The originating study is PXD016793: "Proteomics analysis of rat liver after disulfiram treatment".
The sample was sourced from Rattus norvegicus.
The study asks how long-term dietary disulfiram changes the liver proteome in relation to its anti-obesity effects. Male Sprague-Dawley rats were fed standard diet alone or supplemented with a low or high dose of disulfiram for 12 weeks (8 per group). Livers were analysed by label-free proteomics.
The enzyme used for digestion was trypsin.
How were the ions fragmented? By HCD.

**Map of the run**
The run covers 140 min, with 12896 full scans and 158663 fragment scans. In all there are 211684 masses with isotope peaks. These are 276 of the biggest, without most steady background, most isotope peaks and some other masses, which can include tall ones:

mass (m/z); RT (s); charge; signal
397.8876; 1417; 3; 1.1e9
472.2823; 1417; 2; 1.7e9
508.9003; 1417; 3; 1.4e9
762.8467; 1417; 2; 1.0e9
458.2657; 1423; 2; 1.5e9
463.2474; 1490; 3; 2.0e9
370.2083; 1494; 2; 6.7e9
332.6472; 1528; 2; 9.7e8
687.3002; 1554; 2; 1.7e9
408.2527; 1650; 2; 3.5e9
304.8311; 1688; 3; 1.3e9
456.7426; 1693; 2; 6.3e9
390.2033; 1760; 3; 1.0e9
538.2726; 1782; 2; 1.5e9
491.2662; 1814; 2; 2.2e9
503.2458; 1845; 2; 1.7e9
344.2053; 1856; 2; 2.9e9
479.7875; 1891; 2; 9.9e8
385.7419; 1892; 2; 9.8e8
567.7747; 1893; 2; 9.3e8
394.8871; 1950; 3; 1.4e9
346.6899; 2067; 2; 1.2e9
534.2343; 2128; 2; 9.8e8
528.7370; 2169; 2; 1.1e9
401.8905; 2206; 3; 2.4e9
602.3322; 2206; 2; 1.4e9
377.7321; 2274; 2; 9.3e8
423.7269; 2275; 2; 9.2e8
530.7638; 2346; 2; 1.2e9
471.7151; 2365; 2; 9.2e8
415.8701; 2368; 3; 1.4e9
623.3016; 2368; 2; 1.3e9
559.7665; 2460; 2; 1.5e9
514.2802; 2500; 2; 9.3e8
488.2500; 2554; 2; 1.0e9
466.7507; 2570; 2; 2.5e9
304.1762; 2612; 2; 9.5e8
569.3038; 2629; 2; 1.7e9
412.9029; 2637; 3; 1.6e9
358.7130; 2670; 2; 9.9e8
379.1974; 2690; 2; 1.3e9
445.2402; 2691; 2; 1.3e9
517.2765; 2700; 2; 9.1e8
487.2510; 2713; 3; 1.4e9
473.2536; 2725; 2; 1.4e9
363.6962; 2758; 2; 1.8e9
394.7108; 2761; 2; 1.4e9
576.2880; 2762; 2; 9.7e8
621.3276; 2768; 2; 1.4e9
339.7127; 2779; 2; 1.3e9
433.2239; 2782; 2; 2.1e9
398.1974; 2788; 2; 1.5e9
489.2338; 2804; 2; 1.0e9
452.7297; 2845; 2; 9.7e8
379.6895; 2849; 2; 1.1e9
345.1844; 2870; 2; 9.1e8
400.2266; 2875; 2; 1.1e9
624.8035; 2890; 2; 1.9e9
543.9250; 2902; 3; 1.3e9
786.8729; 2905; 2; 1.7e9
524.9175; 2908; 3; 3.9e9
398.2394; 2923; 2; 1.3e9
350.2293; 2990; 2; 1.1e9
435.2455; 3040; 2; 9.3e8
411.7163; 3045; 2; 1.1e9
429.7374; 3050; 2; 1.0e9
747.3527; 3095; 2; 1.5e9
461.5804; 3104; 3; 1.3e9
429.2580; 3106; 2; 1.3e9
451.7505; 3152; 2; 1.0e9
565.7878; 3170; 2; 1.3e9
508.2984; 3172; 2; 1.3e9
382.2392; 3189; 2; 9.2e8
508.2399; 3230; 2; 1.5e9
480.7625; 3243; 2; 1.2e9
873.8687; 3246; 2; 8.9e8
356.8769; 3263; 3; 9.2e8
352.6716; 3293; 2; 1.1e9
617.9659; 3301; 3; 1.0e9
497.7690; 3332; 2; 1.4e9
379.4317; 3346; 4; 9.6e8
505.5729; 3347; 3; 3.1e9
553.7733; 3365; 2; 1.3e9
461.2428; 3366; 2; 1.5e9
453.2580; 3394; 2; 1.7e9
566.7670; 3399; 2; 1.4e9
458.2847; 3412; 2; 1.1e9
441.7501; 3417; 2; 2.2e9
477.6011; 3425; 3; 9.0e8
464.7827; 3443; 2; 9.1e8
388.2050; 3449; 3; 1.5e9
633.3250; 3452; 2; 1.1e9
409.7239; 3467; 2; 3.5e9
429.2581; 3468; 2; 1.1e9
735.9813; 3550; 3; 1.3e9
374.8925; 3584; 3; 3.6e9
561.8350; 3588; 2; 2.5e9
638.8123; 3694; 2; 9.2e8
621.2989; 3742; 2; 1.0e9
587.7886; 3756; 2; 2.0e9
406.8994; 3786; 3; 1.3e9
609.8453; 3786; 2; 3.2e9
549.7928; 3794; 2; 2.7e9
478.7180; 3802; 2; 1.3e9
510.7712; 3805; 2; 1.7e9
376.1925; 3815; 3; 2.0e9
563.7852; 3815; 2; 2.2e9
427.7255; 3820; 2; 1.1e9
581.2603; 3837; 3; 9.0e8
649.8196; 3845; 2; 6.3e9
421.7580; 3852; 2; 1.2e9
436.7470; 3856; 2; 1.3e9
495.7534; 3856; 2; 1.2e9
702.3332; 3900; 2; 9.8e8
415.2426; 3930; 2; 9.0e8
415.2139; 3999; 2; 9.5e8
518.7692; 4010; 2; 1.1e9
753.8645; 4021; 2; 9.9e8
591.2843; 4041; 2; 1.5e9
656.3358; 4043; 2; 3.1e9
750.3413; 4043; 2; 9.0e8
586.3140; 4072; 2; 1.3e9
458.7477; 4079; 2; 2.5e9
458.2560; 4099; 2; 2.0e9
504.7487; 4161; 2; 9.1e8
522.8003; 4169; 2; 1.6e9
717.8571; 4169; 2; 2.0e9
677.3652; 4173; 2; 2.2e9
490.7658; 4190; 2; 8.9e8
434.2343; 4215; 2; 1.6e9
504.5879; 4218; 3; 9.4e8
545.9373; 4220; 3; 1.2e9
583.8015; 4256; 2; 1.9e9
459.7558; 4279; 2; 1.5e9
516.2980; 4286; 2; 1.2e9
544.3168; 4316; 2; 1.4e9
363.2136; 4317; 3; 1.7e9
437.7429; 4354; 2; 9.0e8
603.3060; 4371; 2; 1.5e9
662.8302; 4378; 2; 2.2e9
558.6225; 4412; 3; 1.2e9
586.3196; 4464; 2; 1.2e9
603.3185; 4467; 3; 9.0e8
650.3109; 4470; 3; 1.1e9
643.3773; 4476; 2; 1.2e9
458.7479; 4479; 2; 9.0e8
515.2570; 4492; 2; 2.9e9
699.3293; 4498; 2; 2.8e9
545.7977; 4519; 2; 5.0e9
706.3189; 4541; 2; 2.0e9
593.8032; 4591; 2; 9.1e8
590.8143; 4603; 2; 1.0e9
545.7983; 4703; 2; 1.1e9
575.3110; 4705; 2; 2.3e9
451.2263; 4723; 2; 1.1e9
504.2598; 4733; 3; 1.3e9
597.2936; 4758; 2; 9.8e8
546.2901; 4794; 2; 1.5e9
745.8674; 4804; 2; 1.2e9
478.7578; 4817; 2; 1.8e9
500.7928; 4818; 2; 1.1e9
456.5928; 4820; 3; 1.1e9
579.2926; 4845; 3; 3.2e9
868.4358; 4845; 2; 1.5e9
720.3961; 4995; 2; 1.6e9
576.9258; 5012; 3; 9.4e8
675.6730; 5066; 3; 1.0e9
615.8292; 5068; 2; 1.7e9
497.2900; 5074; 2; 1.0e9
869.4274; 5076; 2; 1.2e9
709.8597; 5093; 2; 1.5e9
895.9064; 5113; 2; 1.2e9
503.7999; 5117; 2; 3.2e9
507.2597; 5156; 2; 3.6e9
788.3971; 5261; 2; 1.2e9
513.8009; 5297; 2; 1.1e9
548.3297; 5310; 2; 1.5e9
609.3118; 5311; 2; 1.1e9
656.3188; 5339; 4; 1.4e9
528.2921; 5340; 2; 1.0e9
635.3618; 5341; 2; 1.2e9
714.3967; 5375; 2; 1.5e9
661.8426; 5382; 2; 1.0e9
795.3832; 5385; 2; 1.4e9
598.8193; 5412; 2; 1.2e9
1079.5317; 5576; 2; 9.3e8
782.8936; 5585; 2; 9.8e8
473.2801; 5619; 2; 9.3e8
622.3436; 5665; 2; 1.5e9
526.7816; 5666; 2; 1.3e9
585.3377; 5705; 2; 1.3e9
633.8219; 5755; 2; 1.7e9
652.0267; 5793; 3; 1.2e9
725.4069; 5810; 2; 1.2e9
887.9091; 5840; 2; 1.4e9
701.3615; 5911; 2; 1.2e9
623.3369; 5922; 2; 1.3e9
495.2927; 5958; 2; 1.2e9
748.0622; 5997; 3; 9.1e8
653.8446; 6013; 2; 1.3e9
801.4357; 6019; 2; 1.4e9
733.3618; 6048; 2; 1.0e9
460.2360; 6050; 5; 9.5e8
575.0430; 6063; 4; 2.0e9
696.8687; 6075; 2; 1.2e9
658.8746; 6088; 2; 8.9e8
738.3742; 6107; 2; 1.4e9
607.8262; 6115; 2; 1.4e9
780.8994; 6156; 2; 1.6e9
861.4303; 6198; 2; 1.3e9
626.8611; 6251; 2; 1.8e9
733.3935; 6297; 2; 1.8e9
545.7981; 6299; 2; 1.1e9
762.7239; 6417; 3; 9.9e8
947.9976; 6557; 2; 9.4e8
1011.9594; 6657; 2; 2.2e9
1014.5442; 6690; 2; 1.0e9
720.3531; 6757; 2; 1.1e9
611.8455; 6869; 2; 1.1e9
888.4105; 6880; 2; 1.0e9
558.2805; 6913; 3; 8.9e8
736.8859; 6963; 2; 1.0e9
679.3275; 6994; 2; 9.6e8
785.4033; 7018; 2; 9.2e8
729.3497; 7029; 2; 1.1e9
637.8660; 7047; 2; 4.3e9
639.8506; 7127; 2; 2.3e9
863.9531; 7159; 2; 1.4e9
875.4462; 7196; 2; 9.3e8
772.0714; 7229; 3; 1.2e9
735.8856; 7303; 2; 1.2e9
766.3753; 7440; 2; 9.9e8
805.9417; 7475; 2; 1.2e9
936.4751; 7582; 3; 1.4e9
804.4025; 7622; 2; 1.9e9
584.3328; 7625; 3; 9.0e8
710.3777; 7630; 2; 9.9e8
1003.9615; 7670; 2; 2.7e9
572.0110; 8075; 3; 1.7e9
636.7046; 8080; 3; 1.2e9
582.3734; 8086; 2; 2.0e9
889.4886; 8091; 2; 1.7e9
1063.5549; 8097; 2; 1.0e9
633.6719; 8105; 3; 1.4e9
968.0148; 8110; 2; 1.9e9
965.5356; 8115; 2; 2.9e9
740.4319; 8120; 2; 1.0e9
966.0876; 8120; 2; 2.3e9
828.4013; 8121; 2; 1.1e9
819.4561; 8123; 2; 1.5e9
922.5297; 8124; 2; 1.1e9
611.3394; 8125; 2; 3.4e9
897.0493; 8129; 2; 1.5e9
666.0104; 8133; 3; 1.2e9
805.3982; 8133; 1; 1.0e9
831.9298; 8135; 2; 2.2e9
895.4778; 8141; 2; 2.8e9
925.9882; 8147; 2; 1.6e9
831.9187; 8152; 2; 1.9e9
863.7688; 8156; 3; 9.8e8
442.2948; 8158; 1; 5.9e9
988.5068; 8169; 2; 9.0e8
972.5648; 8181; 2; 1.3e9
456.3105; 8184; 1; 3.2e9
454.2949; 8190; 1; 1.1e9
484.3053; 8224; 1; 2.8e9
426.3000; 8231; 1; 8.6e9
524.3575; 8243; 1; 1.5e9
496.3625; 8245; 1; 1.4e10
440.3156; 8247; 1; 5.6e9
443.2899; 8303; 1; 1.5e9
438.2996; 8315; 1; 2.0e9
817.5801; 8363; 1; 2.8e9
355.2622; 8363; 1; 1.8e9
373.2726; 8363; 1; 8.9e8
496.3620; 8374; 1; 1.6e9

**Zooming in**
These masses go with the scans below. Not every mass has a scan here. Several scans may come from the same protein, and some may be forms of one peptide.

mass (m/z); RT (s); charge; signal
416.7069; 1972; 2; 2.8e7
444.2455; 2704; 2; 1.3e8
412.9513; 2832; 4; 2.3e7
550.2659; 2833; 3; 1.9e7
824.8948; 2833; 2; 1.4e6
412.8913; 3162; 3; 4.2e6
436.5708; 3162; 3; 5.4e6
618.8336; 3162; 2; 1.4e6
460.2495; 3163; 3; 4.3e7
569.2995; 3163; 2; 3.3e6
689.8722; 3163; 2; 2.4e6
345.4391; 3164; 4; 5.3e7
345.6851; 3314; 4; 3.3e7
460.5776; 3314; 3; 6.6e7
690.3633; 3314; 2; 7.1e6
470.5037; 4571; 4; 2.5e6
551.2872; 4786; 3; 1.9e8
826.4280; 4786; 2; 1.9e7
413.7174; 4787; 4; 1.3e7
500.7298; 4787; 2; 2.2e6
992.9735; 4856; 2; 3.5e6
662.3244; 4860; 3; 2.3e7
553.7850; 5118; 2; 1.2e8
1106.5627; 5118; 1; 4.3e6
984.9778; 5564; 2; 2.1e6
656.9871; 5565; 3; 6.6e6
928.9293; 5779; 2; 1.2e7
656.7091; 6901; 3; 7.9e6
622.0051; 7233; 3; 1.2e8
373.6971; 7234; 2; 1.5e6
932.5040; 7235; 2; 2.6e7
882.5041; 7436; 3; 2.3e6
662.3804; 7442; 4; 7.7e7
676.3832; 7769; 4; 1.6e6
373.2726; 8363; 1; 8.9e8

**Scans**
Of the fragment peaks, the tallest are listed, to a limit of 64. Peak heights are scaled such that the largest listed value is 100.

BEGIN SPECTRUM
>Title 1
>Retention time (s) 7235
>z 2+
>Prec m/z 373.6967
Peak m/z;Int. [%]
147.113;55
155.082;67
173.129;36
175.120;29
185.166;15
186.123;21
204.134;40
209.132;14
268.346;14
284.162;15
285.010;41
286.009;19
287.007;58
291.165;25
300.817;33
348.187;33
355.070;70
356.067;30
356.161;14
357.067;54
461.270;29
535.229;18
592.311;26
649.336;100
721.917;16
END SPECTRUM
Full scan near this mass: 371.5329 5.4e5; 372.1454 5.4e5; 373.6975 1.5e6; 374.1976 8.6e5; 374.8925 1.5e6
Fragment matches: y1 +K (147.11) | y2 +G (204.13) | y3 +S (291.17) | y4 +G (348.19) | y5 +L (461.27) | y6 +M (592.31) | y7 +G (649.34) | b2 +PG (155.08) | y2-18 (186.12)
Plausible peptides:
1. PGMLGSGK (secure)
Protein: Biphenyl hydrolase like (Bphl, F7FBS0)

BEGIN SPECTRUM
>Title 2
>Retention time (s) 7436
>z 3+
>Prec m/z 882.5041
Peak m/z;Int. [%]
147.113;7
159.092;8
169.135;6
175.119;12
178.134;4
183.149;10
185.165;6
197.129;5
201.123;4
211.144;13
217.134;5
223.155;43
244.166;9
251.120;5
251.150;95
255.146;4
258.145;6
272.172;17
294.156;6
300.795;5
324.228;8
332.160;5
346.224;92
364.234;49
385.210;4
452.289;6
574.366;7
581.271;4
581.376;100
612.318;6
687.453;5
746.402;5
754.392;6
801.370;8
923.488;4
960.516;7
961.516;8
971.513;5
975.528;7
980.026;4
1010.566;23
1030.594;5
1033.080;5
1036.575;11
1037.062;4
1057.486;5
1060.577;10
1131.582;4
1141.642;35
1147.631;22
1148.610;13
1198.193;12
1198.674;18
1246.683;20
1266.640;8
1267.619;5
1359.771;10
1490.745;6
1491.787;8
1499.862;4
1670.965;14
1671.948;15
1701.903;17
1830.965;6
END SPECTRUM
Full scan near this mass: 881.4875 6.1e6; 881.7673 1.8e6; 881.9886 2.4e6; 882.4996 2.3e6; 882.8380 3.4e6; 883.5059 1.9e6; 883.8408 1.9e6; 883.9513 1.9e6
Fragment matches: y1 +R (175.12) | y2 +P (272.17) | y5 +PLV (581.38) | y9 (1010.57) | y10 +H (1147.63) | y11 +V (1246.68) | y12 +I (1359.77) | y15 +PTL (1670.97) | y16 +C[+57.0215] (1830.97) | y17^2+ +Q (980.03) | y18^2+ +I (1036.58) | y20^2+ +PL (1141.64) | y21^2+ +L (1198.19) | b2 +HL (251.15) | b3 +L (364.23) | b5 +PL (574.37) | b6 +I (687.45) | b8 +QC[+57.0215] (975.53) | b18^2+ (1033.08) | y2-17 (255.15) | y17-17^2+ (971.51) | b3-18 (346.22) | a2 (223.16) | int. VP-28 (169.14) | int. LP-28 (183.15) | int. VP (197.13) | int. LP (211.14) | int. EK (258.15) | int. VHG (294.16) | int. LLP (324.23) | int. PLIQ (452.29) | int. PLIQC[+57.0215] (612.32)
Plausible peptides:
1. HLLPLIQC[+57.0215]PTLIVHGEKDPLVPR (secure)
Protein: Biphenyl hydrolase like (Bphl, F7FBS0)

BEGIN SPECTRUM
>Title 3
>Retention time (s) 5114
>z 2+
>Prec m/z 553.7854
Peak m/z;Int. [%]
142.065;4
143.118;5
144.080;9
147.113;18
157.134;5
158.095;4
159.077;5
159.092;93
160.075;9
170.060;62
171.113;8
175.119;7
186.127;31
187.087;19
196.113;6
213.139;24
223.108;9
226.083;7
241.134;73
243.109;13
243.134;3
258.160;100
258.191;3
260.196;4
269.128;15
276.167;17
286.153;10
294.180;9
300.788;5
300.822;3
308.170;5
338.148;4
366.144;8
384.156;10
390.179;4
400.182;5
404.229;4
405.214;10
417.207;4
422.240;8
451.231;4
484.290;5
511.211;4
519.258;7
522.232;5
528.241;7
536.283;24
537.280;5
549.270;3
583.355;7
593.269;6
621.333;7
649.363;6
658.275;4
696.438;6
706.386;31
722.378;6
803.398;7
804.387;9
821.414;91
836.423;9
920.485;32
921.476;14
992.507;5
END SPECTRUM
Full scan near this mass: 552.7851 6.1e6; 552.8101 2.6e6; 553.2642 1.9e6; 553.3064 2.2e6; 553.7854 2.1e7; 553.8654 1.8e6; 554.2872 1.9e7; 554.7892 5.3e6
Fragment matches: y1 +K (147.11) | y2 +F (294.18) | y3 +Q (422.24) | y4 +N (536.28) | y5 +I (649.36) | y6 +G (706.39) | y7 +D (821.41) | y8 +V (920.49) | b2 +WV (286.15) | y3-18 (404.23) | y3-17 (405.21) | y4-17 (519.26) | y7-18 (803.40) | y7-17 (804.39) | a2 (258.16) | int. GI-28 (143.12) | int. GI (171.11) | int. NQ (243.11) | int. NQF (390.18) | int. DGIN (400.18) | Imm-W (159.09)
Plausible peptides:
1. WVDGINQFK (secure)
Protein: Biphenyl hydrolase like (Bphl, F7FBS0)

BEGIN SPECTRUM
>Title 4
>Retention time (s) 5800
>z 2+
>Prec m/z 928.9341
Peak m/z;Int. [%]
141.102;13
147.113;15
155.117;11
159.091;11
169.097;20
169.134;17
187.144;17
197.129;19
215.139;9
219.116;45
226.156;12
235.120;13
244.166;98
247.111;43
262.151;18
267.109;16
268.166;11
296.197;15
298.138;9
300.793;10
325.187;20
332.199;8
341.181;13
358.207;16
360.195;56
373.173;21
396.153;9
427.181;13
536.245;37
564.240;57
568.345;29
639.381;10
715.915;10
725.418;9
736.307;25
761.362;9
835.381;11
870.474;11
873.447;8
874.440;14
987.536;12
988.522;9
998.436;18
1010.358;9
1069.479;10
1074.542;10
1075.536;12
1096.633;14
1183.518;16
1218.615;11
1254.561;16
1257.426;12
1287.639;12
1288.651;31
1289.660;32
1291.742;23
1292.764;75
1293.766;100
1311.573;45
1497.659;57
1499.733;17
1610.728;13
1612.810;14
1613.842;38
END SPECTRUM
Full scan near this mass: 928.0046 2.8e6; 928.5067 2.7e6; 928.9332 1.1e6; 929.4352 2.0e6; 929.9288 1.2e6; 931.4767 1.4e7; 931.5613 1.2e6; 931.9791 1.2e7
Fragment matches: y2 +SR (262.15) | y6 (736.31) | y7 +V (835.38) | y8 +Y (998.44) | y9 +A (1069.48) | y10 +N (1183.52) | y11 +A (1254.56) | y12 +G (1311.57) | y13 +W (1497.66) | y14 +I (1610.73) | b2 +M[+15.9949]V (247.11) | b3 +I (360.20) | b3-64 (296.20) | b12-64 (1287.64) | a2 (219.12) | a3 (332.20) | Imm-W (159.09)
Plausible peptides:
1. M[+15.9949]VIWGANAYVTEEDSR (probable)
Protein: Biphenyl hydrolase like (Bphl, F7FBS0)

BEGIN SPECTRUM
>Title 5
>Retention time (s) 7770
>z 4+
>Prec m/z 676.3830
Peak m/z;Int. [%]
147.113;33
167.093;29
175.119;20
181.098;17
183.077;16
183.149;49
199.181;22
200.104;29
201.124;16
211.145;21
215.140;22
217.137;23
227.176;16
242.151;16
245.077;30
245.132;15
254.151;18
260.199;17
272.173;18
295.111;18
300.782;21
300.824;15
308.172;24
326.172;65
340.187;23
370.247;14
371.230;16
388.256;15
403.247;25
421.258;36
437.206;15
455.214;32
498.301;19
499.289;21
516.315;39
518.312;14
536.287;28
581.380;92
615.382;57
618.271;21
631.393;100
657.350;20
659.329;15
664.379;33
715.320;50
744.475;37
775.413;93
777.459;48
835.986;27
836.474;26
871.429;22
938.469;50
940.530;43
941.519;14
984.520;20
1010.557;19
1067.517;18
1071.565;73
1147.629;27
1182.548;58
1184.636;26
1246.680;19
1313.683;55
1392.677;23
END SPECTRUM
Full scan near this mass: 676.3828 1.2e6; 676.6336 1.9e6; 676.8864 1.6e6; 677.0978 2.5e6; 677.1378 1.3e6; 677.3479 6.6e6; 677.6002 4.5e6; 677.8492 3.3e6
Fragment matches: y1 +R (175.12) | y2 +P (272.17) | y5 +PLV (581.38) | y9 (1010.56) | y10 +H (1147.63) | y11 +V (1246.68) | y15^2+ (835.99) | b2 +H[+57.0215]L (308.17) | b3 +L (421.26) | b4 +P (518.31) | b5 +L (631.39) | b6 +I (744.48) | y6-17^2+ (340.19) | b3-18 (403.25) | a1 (167.09) | int. DPL (326.17)
Plausible peptides:
1. H[+57.0215]LLPLIQC[+57.0215]PTLIVHGEKDPLVPR (uncertain)
2. [+57.0215]-HLLPLIQC[+57.0215]PTLIVHGEKDPLVPR (outside chance)
Positional isomers that this scan does not fully resolve.
Protein: Biphenyl hydrolase like (Bphl, F7FBS0), if the peptide is right

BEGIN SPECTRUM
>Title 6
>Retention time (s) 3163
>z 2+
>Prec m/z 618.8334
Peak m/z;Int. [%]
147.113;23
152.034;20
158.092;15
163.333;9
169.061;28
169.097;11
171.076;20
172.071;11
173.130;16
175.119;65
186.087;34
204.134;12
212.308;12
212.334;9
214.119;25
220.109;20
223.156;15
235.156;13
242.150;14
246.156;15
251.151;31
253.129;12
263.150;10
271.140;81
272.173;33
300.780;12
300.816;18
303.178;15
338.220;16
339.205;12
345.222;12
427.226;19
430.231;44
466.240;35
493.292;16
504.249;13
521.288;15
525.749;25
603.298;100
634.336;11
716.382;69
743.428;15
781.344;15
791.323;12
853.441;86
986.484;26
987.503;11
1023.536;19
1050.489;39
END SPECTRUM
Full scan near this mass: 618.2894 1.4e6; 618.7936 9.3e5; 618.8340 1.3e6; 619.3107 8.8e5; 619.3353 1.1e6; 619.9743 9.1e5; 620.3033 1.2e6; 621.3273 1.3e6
Fragment matches: y1 +R (175.12) | y2 +Q (303.18) | y3 +Y (466.24) | y4 +H (603.30) | y5 +L (716.38) | y6 +H (853.44) | y6^2+ (427.23) | b2 +VN (214.12) | b3 +G (271.14) | b5 +IH (521.29) | y1-17 (158.09) | b3-18 (253.13) | int. NG (172.07) | int. IH-28 (223.16) | int. IH (251.15)
Plausible peptides:
1. VNGIHLHYQR (secure)
Protein: Biphenyl hydrolase like (Bphl, F7FBS0)

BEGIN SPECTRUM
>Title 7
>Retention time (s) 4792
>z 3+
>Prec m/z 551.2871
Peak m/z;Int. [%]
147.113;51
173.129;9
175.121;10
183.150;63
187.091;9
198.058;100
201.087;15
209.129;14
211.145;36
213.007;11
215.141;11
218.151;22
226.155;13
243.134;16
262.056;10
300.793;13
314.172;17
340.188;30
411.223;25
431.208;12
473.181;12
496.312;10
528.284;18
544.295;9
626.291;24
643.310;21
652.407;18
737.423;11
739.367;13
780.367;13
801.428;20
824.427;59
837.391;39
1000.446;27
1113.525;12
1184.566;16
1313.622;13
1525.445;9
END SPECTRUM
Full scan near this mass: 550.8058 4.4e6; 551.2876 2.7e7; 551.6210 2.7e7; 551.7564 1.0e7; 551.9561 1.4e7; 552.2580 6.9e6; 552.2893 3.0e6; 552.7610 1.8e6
Fragment matches: y1 +K (147.11) | y2 +A (218.15) | y4 +YF (528.28) | y5 +D (643.31) | y6 +H (780.37) | y7 +G (837.39) | y8 +Y (1000.45) | y9 +L (1113.53) | y10 +A (1184.57) | y11 +E (1313.62) | b2 +KP (226.16) | b6 (652.41) | y5-17 (626.29) | b2-17 (209.13) | int. LEA (314.17) | int. PLE (340.19) | int. PLEA (411.22) | int. YGHD (473.18)
Plausible peptides:
1. KPLEALYGHDYFAK (secure)
Protein: Biphenyl hydrolase like (Bphl, F7FBS0)

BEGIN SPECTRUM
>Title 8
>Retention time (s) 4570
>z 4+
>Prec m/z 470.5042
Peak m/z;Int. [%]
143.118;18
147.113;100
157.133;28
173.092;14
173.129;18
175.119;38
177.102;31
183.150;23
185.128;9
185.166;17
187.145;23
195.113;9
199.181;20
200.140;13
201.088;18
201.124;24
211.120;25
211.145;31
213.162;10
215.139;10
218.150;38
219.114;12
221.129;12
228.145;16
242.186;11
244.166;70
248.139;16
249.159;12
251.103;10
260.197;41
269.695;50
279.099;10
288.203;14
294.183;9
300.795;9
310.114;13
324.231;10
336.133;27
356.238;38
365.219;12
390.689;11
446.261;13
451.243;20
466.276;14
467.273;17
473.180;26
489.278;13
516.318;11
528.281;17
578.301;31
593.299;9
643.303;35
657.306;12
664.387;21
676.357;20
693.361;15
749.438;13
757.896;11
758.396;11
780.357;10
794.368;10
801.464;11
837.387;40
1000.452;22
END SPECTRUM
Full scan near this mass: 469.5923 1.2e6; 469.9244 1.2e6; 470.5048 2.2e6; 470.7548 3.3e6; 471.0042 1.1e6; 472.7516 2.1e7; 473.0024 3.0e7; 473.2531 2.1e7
Compared with scan 7, the neutral mass is about 227.15 Da heavier. The peaks in common include scan 7's y1, y2, y4, y5, y6, y7 and y8.
Fragment matches: y1 +K (147.11) | y2 +A (218.15) | y3 +F (365.22) | y4 +Y (528.28) | y5 +D (643.30) | y6 +H (780.36) | y6^2+ (390.69) | y7 +G (837.39) | y8 +Y (1000.45) | y11^2+ +EAL (657.31) | b2 +AR (228.15) | b3 +K (356.24) | b12^2+ (676.36) | b12^3+ (451.24) | b13^2+ +Y (757.90) | b15^3+ +FA (578.30) | y2-18 (200.14) | y2-17 (201.12) | b2-17 (211.12) | b7-17 (749.44) | int. GHD (310.11) | int. YGHD (473.18) | b13^2+ isotope (758.40)
Plausible peptides:
1. ARKPLEALYGHDYFAK (secure)
Protein: Biphenyl hydrolase like (Bphl, F7FBS0)

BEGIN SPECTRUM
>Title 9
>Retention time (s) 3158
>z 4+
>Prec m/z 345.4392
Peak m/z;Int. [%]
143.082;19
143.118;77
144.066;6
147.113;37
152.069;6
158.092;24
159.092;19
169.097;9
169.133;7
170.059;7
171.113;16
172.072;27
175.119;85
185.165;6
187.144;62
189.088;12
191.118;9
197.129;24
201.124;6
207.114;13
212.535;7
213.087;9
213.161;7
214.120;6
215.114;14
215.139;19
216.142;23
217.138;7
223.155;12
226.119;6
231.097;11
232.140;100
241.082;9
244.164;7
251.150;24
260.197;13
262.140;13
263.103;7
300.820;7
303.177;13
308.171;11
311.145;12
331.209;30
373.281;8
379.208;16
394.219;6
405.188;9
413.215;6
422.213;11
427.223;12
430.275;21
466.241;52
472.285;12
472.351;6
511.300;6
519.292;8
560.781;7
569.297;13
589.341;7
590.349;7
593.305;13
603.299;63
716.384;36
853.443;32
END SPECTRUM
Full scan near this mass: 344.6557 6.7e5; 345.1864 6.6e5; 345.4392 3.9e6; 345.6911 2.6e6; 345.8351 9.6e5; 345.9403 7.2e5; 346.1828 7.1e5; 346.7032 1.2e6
Against scan 6, the neutral mass is about 142.08 Da heavier. The two peak together, so the shorter may have broken off the longer in the ion source. The peaks in common include that scan's y1, y2, y3, y4, y5, y6 and y6^2+. Shifted by that mass: scan 6's b3 to 413.22 (b5 here).
Fragment matches: y1 +R (175.12) | y2 +Q (303.18) | y3 +Y (466.24) | y4 +H (603.30) | y5 +L (716.38) | y6 +H (853.44) | y6^2+ (427.22) | y9^2+ +NGI (569.30) | b2 +AA (143.08) | b5 +VNG (413.22) | y1-17 (158.09) | y9-17^2+ (560.78) | int. GIH (308.17) | int. NGIH (422.21)
Plausible peptides:
1. AAVNGIHLHYQR (secure)
Protein: Biphenyl hydrolase like (Bphl, F7FBS0)

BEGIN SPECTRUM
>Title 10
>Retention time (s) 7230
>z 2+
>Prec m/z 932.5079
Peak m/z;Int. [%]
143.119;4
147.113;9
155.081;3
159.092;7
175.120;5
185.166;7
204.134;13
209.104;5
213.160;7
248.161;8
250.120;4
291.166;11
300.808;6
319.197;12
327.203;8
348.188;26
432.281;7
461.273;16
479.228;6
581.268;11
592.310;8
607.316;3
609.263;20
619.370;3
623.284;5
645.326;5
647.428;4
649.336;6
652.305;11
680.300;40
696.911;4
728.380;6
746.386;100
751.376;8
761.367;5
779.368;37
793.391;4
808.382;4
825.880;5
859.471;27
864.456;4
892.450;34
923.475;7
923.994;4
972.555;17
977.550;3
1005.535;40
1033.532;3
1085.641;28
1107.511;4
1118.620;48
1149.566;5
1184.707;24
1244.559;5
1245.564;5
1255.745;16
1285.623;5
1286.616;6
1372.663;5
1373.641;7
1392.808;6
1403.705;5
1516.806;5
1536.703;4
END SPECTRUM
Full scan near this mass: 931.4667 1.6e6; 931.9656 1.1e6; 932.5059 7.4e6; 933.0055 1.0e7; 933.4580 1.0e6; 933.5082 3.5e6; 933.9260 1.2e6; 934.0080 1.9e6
Compared with scan 1, the neutral mass is about 1117.62 Da heavier. The two peak together, so the shorter may have broken off the longer in the ion source. The peaks in common include scan 1's y1, y2, y3, y4, y5, y6 and y7.
Fragment matches: y1 +K (147.11) | y2 +G (204.13) | y3 +S (291.17) | y4 +G (348.19) | y5 +L (461.27) | y6 +M (592.31) | y7 +G (649.34) | y8 +P (746.39) | y9 +L (859.47) | y10 +L (972.56) | y11 +L (1085.64) | y12 +V (1184.71) | y13 +A (1255.75) | y14 +H (1392.81) | y14^2+ (696.91) | b6 (609.26) | b7 +A (680.30) | b8 +V (779.37) | b9 +L (892.45) | b10 +L (1005.54) | b11 +L (1118.62) | b15 (1516.81) | y8-18 (728.38) | y13-18^2+ (619.37) | a6 (581.27) | a7 (652.31) | a8 (751.38) | a9 (864.46) | prec-17^2+ (923.99) | int. PG (155.08) | int. VL-28 (185.17) | int. HA (209.10) | int. VL (213.16)
Plausible peptides:
1. VGEGEHAVLLLPGMLGSGK (secure)
Protein: Biphenyl hydrolase like (Bphl, F7FBS0)

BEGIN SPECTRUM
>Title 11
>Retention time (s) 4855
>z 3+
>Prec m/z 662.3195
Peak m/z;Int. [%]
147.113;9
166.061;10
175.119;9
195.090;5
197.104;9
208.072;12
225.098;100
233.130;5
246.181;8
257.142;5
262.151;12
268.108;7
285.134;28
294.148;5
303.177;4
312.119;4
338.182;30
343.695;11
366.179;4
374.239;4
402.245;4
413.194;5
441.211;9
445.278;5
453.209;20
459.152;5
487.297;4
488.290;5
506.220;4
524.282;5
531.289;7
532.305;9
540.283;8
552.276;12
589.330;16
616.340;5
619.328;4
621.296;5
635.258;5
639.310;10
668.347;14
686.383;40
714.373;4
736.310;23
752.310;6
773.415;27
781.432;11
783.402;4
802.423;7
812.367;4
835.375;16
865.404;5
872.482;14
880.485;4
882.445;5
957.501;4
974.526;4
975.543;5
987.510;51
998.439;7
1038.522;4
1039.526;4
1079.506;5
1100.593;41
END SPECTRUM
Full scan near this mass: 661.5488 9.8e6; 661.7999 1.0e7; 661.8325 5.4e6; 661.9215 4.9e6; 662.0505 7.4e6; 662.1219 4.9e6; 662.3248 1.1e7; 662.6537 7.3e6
Against scan 4, this peptide measures about 128.08 Da heavier. Recurring here: that scan's y2, y6, y7 and y8. Moved by the same mass: scan 4's b3 to 488.29 (b4 here).
Fragment matches: y1 +R (175.12) | y2 +S (262.15) | y4 +ED (506.22) | y5 +E (635.26) | y6 +T (736.31) | y7 +V (835.38) | y8 +Y (998.44) | b4 (488.29) | b7 +WGA (802.42) | b9 +NA (987.51) | b6-17 (714.37)
Plausible peptides:
1. KM[+15.9949]VIWGANAYVTEEDSR (secure)
Protein: Biphenyl hydrolase like (Bphl, F7FBS0)
Apparently also in the isolation window: C[+57.0215]PEM[+15.9949]TDQAHMPYTNAVIHEVQR (4+, m/z 661.55): y2 (303.18) | y3 (402.25) | y4 (531.29) | y5 (668.35) | y6 (781.43)

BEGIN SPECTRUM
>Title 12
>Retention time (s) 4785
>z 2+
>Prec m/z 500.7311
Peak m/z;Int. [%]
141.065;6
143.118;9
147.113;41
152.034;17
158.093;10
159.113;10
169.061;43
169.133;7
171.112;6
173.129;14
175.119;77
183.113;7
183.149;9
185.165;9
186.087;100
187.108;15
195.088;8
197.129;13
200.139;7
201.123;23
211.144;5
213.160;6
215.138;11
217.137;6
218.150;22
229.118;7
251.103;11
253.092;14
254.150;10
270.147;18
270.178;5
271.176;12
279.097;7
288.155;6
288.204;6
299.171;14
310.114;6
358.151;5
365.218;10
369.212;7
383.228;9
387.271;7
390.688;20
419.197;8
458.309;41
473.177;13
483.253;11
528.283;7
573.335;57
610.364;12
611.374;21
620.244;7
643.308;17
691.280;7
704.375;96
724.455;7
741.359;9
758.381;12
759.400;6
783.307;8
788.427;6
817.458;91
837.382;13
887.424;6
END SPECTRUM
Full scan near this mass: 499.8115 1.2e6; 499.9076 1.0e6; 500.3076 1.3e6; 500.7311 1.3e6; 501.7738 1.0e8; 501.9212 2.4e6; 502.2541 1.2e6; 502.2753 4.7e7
Compared with scan 7, the neutral mass is about 651.39 Da lighter. The two peak together, so the shorter may have broken off the longer in the ion source. Shared peaks include scan 7's y1, y2, y4, y5 and y7.
Fragment matches: y1 +K (147.11) | y2 +A (218.15) | y3 +F (365.22) | y4 +Y (528.28) | y5 +D (643.31) | y6^2+ +H (390.69) | y7 +G (837.38) | y7^2+ (419.20) | b3 +YGH (358.15) | b4 +D (473.18) | b6 +YF (783.31) | y2-18 (200.14) | y2-17 (201.12)
Plausible peptides:
1. YGHDYFAK (secure)
Protein: Biphenyl hydrolase like (Bphl, F7FBS0)

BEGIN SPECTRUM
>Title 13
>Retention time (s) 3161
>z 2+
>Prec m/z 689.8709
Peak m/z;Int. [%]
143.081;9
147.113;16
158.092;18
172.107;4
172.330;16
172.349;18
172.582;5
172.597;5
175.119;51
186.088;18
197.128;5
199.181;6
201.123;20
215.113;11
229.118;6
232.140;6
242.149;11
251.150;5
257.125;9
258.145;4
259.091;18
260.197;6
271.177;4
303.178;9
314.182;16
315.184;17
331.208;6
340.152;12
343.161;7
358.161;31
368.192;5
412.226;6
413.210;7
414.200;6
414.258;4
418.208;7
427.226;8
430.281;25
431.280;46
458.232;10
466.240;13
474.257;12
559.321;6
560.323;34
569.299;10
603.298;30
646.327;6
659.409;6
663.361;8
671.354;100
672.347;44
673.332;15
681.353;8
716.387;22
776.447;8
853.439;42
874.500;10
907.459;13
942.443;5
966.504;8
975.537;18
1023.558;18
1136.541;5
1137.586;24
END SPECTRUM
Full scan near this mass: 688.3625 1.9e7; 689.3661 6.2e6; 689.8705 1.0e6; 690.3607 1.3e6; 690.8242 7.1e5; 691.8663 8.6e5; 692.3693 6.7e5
Same neutral mass as scan 9, in a different charge state and at about the same time. The peaks in common include scan 9's y1, y2, y3, y4, y5, y6, y6^2+ and y9^2+.
Fragment matches: y1 +R (175.12) | y2 +Q (303.18) | y3 +Y (466.24) | y4 +H (603.30) | y5 +L (716.39) | y6 +H (853.44) | y6^2+ (427.23) | y8 +GI (1023.56) | y9 +N (1137.59) | y9^2+ (569.30) | b2 +AA (143.08) | b3 +V (242.15) | b5 +NG (413.21) | b7 +IH (663.36) | b8 +L (776.45) | y1-17 (158.09) | b7-17 (646.33) | prec-17^2+ (681.35)
Plausible peptides:
1. AAVNGIHLHYQR (secure)
Protein: Biphenyl hydrolase like (Bphl, F7FBS0)

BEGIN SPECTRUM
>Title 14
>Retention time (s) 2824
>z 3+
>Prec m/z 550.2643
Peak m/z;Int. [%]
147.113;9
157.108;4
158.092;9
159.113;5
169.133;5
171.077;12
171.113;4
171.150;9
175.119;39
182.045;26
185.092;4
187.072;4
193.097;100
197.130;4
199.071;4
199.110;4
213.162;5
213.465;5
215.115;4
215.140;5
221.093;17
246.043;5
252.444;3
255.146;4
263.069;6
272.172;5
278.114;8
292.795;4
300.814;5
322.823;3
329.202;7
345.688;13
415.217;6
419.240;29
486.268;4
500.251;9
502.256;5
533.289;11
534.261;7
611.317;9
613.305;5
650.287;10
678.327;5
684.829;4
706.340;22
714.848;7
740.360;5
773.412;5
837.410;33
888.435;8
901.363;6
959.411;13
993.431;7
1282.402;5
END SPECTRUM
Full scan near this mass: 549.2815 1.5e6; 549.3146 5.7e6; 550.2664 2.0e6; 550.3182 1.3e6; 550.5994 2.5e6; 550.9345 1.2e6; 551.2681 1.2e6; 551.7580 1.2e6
Fragment matches: y1 +R (175.12) | y2 +P (272.17) | y3 +F (419.24) | y4 +D (534.26) | y5^2+ +R (345.69) | y8^2+ +PPD (500.25) | y12^2+ (714.85) | b2 +GY (221.09) | b3 +G (278.11) | b6 +ESR (650.29) | b9 +PPD (959.41) | y1-18 (157.11) | y1-17 (158.09) | y2-17 (255.15) | y10-17^2+ (613.31) | y12-17^2+ (706.34) | a2 (193.10) | int. GE (187.07)
Plausible peptides:
1. GYGESRPPDRDFPR (secure)
Protein: Biphenyl hydrolase like (Bphl, F7FBS0)

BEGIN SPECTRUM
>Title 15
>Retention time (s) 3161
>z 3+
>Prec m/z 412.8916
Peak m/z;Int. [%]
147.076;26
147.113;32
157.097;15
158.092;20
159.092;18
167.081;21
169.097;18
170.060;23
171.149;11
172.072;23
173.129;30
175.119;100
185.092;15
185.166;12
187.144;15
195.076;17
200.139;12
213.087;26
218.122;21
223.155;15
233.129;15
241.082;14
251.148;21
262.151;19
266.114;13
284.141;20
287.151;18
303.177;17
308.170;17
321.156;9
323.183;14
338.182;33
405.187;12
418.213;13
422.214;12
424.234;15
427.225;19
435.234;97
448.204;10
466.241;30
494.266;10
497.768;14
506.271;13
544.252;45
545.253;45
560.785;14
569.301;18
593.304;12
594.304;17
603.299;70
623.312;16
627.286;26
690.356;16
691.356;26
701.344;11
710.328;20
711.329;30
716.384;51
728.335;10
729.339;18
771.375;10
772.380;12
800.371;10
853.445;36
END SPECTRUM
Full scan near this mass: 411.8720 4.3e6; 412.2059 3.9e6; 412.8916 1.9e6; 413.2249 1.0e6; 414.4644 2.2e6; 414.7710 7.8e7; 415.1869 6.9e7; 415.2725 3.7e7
The same neutral mass as scan 6, at another charge and at about the same time. Recurring here: that scan's y1, y2, y3, y4, y5, y6 and y6^2+.
Fragment matches: y1 +R (175.12) | y2 +Q (303.18) | y3 +Y (466.24) | y4 +H (603.30) | y5 +L (716.38) | y6 +H (853.45) | y6^2+ (427.23) | y9^2+ +NGI (569.30) | y1-17 (158.09) | y9-17^2+ (560.79) | int. GIH (308.17) | int. NGIH (422.21)
Plausible peptides:
1. VNGIHLHYQR (secure)
Protein: Biphenyl hydrolase like (Bphl, F7FBS0)

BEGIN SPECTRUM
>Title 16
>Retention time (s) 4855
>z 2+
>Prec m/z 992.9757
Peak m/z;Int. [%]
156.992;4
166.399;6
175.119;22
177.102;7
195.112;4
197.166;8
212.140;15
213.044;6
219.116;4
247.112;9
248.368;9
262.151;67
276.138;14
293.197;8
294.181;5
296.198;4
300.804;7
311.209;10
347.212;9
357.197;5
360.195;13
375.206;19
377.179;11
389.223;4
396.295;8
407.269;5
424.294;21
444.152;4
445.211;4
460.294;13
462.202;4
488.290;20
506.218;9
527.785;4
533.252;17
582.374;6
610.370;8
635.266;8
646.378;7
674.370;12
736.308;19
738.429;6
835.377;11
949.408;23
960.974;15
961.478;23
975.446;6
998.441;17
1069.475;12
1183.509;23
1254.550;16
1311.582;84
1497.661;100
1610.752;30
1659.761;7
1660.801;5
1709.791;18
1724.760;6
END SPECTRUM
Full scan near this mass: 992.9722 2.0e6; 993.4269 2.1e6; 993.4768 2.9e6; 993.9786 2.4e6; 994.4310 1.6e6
Same neutral mass as scan 11, in a different charge state and at about the same time. Recurring here: scan 11's b4, y1, y2, y4, y5, y6, y7 and y8.
Fragment matches: y1 +R (175.12) | y2 +S (262.15) | y3 +D (377.18) | y4 +E (506.22) | y5 +E (635.27) | y6 +T (736.31) | y7 +V (835.38) | y8 +Y (998.44) | y9 +A (1069.48) | y10 +N (1183.51) | y11 +A (1254.55) | y12 +G (1311.58) | y13 +W (1497.66) | y14 +I (1610.75) | y15 +V (1709.79) | b2 +KM[+15.9949] (276.14) | b3 +V (375.21) | b4 +I (488.29) | b5 +W (674.37) | b2-64 (212.14) | b3-64 (311.21) | b3-18 (357.20) | b4-64 (424.29) | b5-64 (610.37) | b7-64 (738.43) | a3 (347.21) | a4 (460.29) | a5 (646.38) | prec-64^2+ (960.97) | int. M[+15.9949]V-28 (219.12) | int. M[+15.9949]V (247.11) | int. M[+15.9949]VI (360.20) | prec-64^2+ isotope (961.48)
Plausible peptides:
1. KM[+15.9949]VIWGANAYVTEEDSR (secure)
Protein: Biphenyl hydrolase like (Bphl, F7FBS0)

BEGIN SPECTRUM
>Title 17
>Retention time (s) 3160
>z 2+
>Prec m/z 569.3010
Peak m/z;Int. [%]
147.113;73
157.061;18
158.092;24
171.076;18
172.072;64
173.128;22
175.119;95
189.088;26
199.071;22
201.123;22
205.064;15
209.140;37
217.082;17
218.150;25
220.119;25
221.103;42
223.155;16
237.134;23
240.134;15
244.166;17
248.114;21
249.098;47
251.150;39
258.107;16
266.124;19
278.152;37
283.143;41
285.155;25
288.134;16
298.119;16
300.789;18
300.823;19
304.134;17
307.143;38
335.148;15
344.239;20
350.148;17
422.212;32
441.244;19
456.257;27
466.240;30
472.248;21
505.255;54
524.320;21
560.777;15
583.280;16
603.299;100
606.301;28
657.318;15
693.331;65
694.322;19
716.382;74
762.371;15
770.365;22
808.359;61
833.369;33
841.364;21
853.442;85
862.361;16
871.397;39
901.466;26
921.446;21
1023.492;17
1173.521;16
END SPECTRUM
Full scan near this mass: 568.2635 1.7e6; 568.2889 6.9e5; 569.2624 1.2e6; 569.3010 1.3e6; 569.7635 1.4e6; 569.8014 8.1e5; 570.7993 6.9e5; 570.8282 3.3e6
Compared with scan 6, this peptide measures about 99.06 Da lighter. The two peak together, so the shorter may have broken off the longer in the ion source. The peaks in common include scan 6's y1, y3, y4, y5 and y6. Moved by the same mass: that scan's b3 to 172.07 (b2 here), b5 to 422.21 (b4 here).
Fragment matches: y1 +R (175.12) | y3 +YQ (466.24) | y4 +H (603.30) | y5 +L (716.38) | y6 +H (853.44) | b2 +NG (172.07) | b3 +I (285.16) | b4 +H (422.21) | y1-17 (158.09)
Plausible peptides:
1. NGIHLHYQR (secure)
Protein: Biphenyl hydrolase like (Bphl, F7FBS0)

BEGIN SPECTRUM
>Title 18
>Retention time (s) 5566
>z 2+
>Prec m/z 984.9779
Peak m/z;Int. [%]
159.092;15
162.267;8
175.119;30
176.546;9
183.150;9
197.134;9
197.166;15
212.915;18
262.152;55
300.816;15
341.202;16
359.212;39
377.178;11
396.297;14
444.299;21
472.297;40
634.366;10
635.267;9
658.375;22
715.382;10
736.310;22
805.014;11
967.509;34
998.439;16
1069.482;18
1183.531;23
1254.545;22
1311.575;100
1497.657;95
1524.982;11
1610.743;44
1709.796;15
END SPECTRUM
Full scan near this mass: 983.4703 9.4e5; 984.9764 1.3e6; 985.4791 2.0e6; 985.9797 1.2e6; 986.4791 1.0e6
Against scan 11, the neutral mass is about 16.00 Da lighter. Shared peaks include scan 11's y1, y2, y5, y6 and y8. Moved by the same mass: that scan's b4 to 472.30.
Fragment matches: y1 +R (175.12) | y2 +S (262.15) | y3 +D (377.18) | y5 +EE (635.27) | y6 +T (736.31) | y8 +YV (998.44) | y9 +A (1069.48) | y10 +N (1183.53) | y11 +A (1254.55) | y12 +G (1311.58) | y13 +W (1497.66) | y14 +I (1610.74) | y15 +V (1709.80) | b3 +KMV (359.21) | b4 +I (472.30) | b5 +W (658.38) | b3-18 (341.20) | a4 (444.30) | Imm-W (159.09)
Plausible peptides:
1. KMVIWGANAYVTEEDSR (secure)
Protein: Biphenyl hydrolase like (Bphl, F7FBS0)

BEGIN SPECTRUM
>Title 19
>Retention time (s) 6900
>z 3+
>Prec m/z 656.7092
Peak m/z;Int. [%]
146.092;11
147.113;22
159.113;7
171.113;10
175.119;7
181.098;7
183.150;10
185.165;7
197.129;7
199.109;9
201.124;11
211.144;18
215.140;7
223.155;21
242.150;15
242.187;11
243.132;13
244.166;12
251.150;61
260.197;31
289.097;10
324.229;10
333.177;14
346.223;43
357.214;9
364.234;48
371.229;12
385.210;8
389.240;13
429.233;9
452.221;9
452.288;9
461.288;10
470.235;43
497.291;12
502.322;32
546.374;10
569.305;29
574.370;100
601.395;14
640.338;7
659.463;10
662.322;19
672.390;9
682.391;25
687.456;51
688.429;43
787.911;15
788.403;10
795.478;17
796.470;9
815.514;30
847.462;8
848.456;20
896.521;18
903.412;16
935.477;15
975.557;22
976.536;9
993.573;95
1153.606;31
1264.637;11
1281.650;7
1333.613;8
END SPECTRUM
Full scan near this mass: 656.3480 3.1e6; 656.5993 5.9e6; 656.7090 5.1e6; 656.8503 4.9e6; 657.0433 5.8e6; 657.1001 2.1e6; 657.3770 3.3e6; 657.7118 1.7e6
Compared with scan 2, this peptide measures about 677.38 Da lighter. The peaks in common include that scan's b2, b3, b5 and b6. Moved by the same mass: scan 2's y9 to 333.18 (y3 here), y10 to 470.24 (y4 here), y11 to 569.31 (y5 here), y12 to 682.39 (y6 here), y15 to 993.57 (y9 here).
Fragment matches: y1 +K (147.11) | y3 +GE (333.18) | y4 +H (470.24) | y5 +V (569.31) | y6 +I (682.39) | y7 +L (795.48) | y8 +T (896.52) | y9 +P (993.57) | y9^2+ (497.29) | y10 +C[+57.0215] (1153.61) | b2 +HL (251.15) | b3 +L (364.23) | b4 +P (461.29) | b5 +L (574.37) | b6 +I (687.46) | b7 +Q (815.51) | y4-18 (452.22) | y11-17 (1264.64) | b3-18 (346.22) | a2 (223.16) | a5 (546.37) | a6 (659.46) | int. PT-28 (171.11) | int. PT-18 (181.10) | int. LP-28 (183.15) | int. TL-18 (197.13) | int. PT (199.11) | int. LP (211.14) | int. TL (215.14) | int. IQ (242.15) | int. QC[+57.0215] (289.10) | int. LLP (324.23) | int. PLIQ (452.29)
Plausible peptides:
1. HLLPLIQC[+57.0215]PTLIVHGEK (secure)
Protein: Biphenyl hydrolase like (Bphl, F7FBS0)
Apparently also in the isolation window: IKDLTTPYIRDEELSC[+57.0215]SVLELK (4+, m/z 656.35): b2 (242.19) | y2 (260.20) | b3 (357.21) | y3 (389.24) | y4 (502.32) | y5 (601.40) | b6 (672.39) | y6 (688.43) | y7 (848.46)

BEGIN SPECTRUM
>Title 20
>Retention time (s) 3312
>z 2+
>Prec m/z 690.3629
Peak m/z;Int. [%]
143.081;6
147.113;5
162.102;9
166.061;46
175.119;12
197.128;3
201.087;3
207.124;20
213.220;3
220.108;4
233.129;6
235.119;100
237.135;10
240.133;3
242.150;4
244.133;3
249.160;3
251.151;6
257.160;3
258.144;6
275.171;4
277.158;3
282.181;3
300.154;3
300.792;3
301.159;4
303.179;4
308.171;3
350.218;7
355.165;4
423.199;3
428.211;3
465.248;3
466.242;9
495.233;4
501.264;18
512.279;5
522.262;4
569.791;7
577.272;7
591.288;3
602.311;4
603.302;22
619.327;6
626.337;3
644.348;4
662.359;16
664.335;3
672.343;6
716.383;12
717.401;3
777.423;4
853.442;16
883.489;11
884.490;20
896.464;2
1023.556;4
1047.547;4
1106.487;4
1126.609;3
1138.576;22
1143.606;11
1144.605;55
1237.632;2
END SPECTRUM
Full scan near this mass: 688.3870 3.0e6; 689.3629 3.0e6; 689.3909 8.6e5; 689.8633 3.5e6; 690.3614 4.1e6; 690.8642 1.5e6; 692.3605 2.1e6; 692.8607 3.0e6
Compared with scan 9, this peptide measures about 0.98 Da heavier. Recurring here: scan 9's b2, y1, y2, y3, y4, y5 and y6. Shifted by that mass, divided by the ion's charge: that scan's y9^2+ to 569.79.
Fragment matches: y1 +R (175.12) | y2 +Q (303.18) | y3 +Y (466.24) | y4 +H (603.30) | y5 +L (716.38) | y6 +H (853.44) | y8 +GI (1023.56) | y8^2+ (512.28) | y9 +N[+0.9840] (1138.58) | y9^2+ (569.79) | y10 +V (1237.63) | y10^2+ (619.33) | b2 +AA (143.08) | b3 +V (242.15) | b7 (664.34) | b8 +L (777.42) | b9-18 (896.46) | int. GIH (308.17) | int. N[+0.9840]GIH (423.20)
Plausible peptides:
1. AAVN[+0.9840]GIHLHYQR (secure)
Protein: Biphenyl hydrolase like (Bphl, F7FBS0)

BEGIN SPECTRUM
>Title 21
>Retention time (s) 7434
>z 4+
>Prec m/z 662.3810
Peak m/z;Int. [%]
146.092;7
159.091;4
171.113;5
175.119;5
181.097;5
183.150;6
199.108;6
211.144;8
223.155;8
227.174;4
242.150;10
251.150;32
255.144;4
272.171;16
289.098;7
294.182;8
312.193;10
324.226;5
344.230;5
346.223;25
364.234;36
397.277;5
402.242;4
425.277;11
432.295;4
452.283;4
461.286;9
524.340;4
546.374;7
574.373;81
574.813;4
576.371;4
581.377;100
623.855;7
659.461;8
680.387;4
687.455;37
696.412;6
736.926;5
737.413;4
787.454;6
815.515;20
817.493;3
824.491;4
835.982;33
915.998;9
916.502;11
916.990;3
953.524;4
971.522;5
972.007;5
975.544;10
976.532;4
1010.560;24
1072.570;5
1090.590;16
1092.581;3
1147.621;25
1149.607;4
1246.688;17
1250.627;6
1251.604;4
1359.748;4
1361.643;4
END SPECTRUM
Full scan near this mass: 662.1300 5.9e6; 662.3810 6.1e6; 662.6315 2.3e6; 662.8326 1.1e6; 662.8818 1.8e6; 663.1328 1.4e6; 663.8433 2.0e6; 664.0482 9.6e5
Fragment matches: y1 +R (175.12) | y2 +P (272.17) | y5 +PLV (581.38) | y7 +KD (824.49) | y9 +GE (1010.56) | y10 +H (1147.62) | y11 +V (1246.69) | y11^2+ (623.86) | y12^2+ +I (680.39) | y13^2+ +L (736.93) | y14^2+ +T (787.45) | y15^2+ +P (835.98) | y16^2+ +C[+57.0215] (916.00) | b2 +HL (251.15) | b3 +L (364.23) | b4 +P (461.29) | b5 +L (574.37) | b6 +I (687.46) | b6^2+ (344.23) | b7 +Q (815.52) | b8 +C[+57.0215] (975.54) | y2-17 (255.14) | y17-17^2+ (971.52) | b3-18 (346.22) | a2 (223.16) | a5 (546.37) | a6 (659.46) | int. PT-28 (171.11) | int. PT-18 (181.10) | int. LP-28 (183.15) | int. PT (199.11) | int. LP (211.14) | int. LL (227.17) | int. IQ (242.15) | int. QC[+57.0215] (289.10) | int. PTL-18 (294.18) | int. PTL (312.19) | int. LLP (324.23) | int. PTLI (425.28) | int. PLIQ (452.28) | int. PTLIV (524.34) | y16^2+ isotope (916.50)
Plausible peptides:
1. HLLPLIQC[+57.0215]PTLIVHGEKDPLVPR via the M+1 peak (secure)
Protein: Biphenyl hydrolase like (Bphl, F7FBS0)

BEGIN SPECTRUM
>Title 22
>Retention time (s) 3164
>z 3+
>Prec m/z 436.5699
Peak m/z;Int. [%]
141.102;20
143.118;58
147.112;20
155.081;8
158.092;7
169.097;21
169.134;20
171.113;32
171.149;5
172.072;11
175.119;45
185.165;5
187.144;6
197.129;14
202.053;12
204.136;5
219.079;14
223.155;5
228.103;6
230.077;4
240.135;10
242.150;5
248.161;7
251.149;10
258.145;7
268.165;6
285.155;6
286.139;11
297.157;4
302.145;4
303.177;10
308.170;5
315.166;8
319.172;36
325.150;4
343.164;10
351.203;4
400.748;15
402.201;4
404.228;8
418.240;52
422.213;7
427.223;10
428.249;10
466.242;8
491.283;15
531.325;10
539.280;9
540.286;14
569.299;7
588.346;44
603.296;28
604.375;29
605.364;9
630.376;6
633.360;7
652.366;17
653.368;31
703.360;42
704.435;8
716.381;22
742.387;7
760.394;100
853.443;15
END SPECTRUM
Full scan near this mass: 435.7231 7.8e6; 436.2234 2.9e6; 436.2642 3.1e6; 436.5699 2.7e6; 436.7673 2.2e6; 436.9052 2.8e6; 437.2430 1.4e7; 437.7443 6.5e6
Compared with scan 15, this peptide measures about 71.03 Da heavier. The two peak together, so the shorter may have broken off the longer in the ion source. Recurring here: that scan's y1, y2, y3, y4, y5, y6, y6^2+ and y9^2+.
Fragment matches: y1 +R (175.12) | y2 +Q (303.18) | y3 +Y (466.24) | y4 +H (603.30) | y5 +L (716.38) | y6 +H (853.44) | y6^2+ (427.22) | y9^2+ +NGI (569.30) | b2 +AV (171.11) | b3 +N (285.16) | y1-17 (158.09) | b4-17 (325.15) | a2 (143.12) | int. GIH (308.17) | int. NGIH (422.21)
Plausible peptides:
1. AVNGIHLHYQR (secure)
Protein: Biphenyl hydrolase like (Bphl, F7FBS0)

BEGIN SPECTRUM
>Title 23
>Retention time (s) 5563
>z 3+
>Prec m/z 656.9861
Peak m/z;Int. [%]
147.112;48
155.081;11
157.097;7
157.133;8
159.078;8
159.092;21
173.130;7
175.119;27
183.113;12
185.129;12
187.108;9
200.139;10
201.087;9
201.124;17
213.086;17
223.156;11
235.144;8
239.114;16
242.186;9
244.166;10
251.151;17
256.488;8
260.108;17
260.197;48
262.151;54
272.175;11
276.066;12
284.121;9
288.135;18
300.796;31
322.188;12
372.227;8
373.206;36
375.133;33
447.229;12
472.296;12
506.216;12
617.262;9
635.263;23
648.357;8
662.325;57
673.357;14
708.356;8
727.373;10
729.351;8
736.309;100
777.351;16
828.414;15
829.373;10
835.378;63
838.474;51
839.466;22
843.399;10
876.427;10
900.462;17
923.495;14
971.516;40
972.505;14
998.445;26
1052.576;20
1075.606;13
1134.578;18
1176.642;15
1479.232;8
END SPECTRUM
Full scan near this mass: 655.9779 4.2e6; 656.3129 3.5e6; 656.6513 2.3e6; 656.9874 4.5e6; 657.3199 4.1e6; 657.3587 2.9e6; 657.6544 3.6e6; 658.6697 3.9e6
The same neutral mass as scan 18, in a different charge state and at about the same time. The peaks in common include that scan's b4, y1, y2, y5, y6 and y8.
Fragment matches: y1 +R (175.12) | y2 +S (262.15) | y4 +ED (506.22) | y5 +E (635.26) | y6 +T (736.31) | y7 +V (835.38) | y8 +Y (998.45) | b4 (472.30) | b9 (971.52) | b10 +Y (1134.58) | Imm-W (159.09)
Plausible peptides:
1. KMVIWGANAYVTEEDSR (secure)
Protein: Biphenyl hydrolase like (Bphl, F7FBS0)

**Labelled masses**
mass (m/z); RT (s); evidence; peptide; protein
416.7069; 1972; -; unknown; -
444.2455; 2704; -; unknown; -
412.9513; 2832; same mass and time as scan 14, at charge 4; GYGESRPPDRDFPR; Bphl
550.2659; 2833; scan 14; GYGESRPPDRDFPR; Bphl
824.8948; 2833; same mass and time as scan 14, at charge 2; GYGESRPPDRDFPR; Bphl
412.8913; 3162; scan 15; VNGIHLHYQR; Bphl
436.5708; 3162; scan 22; AVNGIHLHYQR; Bphl
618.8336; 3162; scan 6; VNGIHLHYQR; Bphl
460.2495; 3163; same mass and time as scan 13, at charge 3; AAVNGIHLHYQR; Bphl
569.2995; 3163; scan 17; NGIHLHYQR; Bphl
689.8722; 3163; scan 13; AAVNGIHLHYQR; Bphl
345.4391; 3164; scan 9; AAVNGIHLHYQR; Bphl
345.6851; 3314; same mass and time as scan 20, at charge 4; AAVN[+0.9840]GIHLHYQR; Bphl
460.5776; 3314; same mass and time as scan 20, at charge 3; AAVN[+0.9840]GIHLHYQR; Bphl
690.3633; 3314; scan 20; AAVN[+0.9840]GIHLHYQR; Bphl
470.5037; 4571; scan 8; ARKPLEALYGHDYFAK; Bphl
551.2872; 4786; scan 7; KPLEALYGHDYFAK; Bphl
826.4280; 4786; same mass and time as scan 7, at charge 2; KPLEALYGHDYFAK; Bphl
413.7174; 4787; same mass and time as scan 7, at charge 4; KPLEALYGHDYFAK; Bphl
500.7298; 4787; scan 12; YGHDYFAK; Bphl
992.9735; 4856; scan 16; KM[+15.9949]VIWGANAYVTEEDSR; Bphl
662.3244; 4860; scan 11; KM[+15.9949]VIWGANAYVTEEDSR; Bphl
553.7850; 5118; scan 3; WVDGINQFK; Bphl
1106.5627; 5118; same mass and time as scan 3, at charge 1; WVDGINQFK; Bphl
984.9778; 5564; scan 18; KMVIWGANAYVTEEDSR; Bphl
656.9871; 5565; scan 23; KMVIWGANAYVTEEDSR; Bphl
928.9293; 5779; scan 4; M[+15.9949]VIWGANAYVTEEDSR; Bphl
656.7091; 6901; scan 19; HLLPLIQC[+57.0215]PTLIVHGEK; Bphl
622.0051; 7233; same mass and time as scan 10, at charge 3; VGEGEHAVLLLPGMLGSGK; Bphl
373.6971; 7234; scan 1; PGMLGSGK; Bphl
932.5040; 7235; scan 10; VGEGEHAVLLLPGMLGSGK; Bphl
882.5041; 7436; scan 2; HLLPLIQC[+57.0215]PTLIVHGEKDPLVPR; Bphl
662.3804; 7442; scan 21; HLLPLIQC[+57.0215]PTLIVHGEKDPLVPR via the M+1 peak; Bphl
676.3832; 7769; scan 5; H[+57.0215]LLPLIQC[+57.0215]PTLIVHGEKDPLVPR (only a guess); Bphl, if the peptide is right
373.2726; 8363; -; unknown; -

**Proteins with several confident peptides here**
- Scans 1, 2, 3, 4, 6, 7, 8, 9, 10, 11, 12, 13, 14, 15, 16, 17, 18, 19, 20, 21, 22 and 23: 15 peptides of Biphenyl hydrolase like (Bphl, F7FBS0). These scans cover residues 44-74, 98-111, 158-174, 189-204, 209-217 and 227-249 of its 302 residues. Scan 5 may belong here too.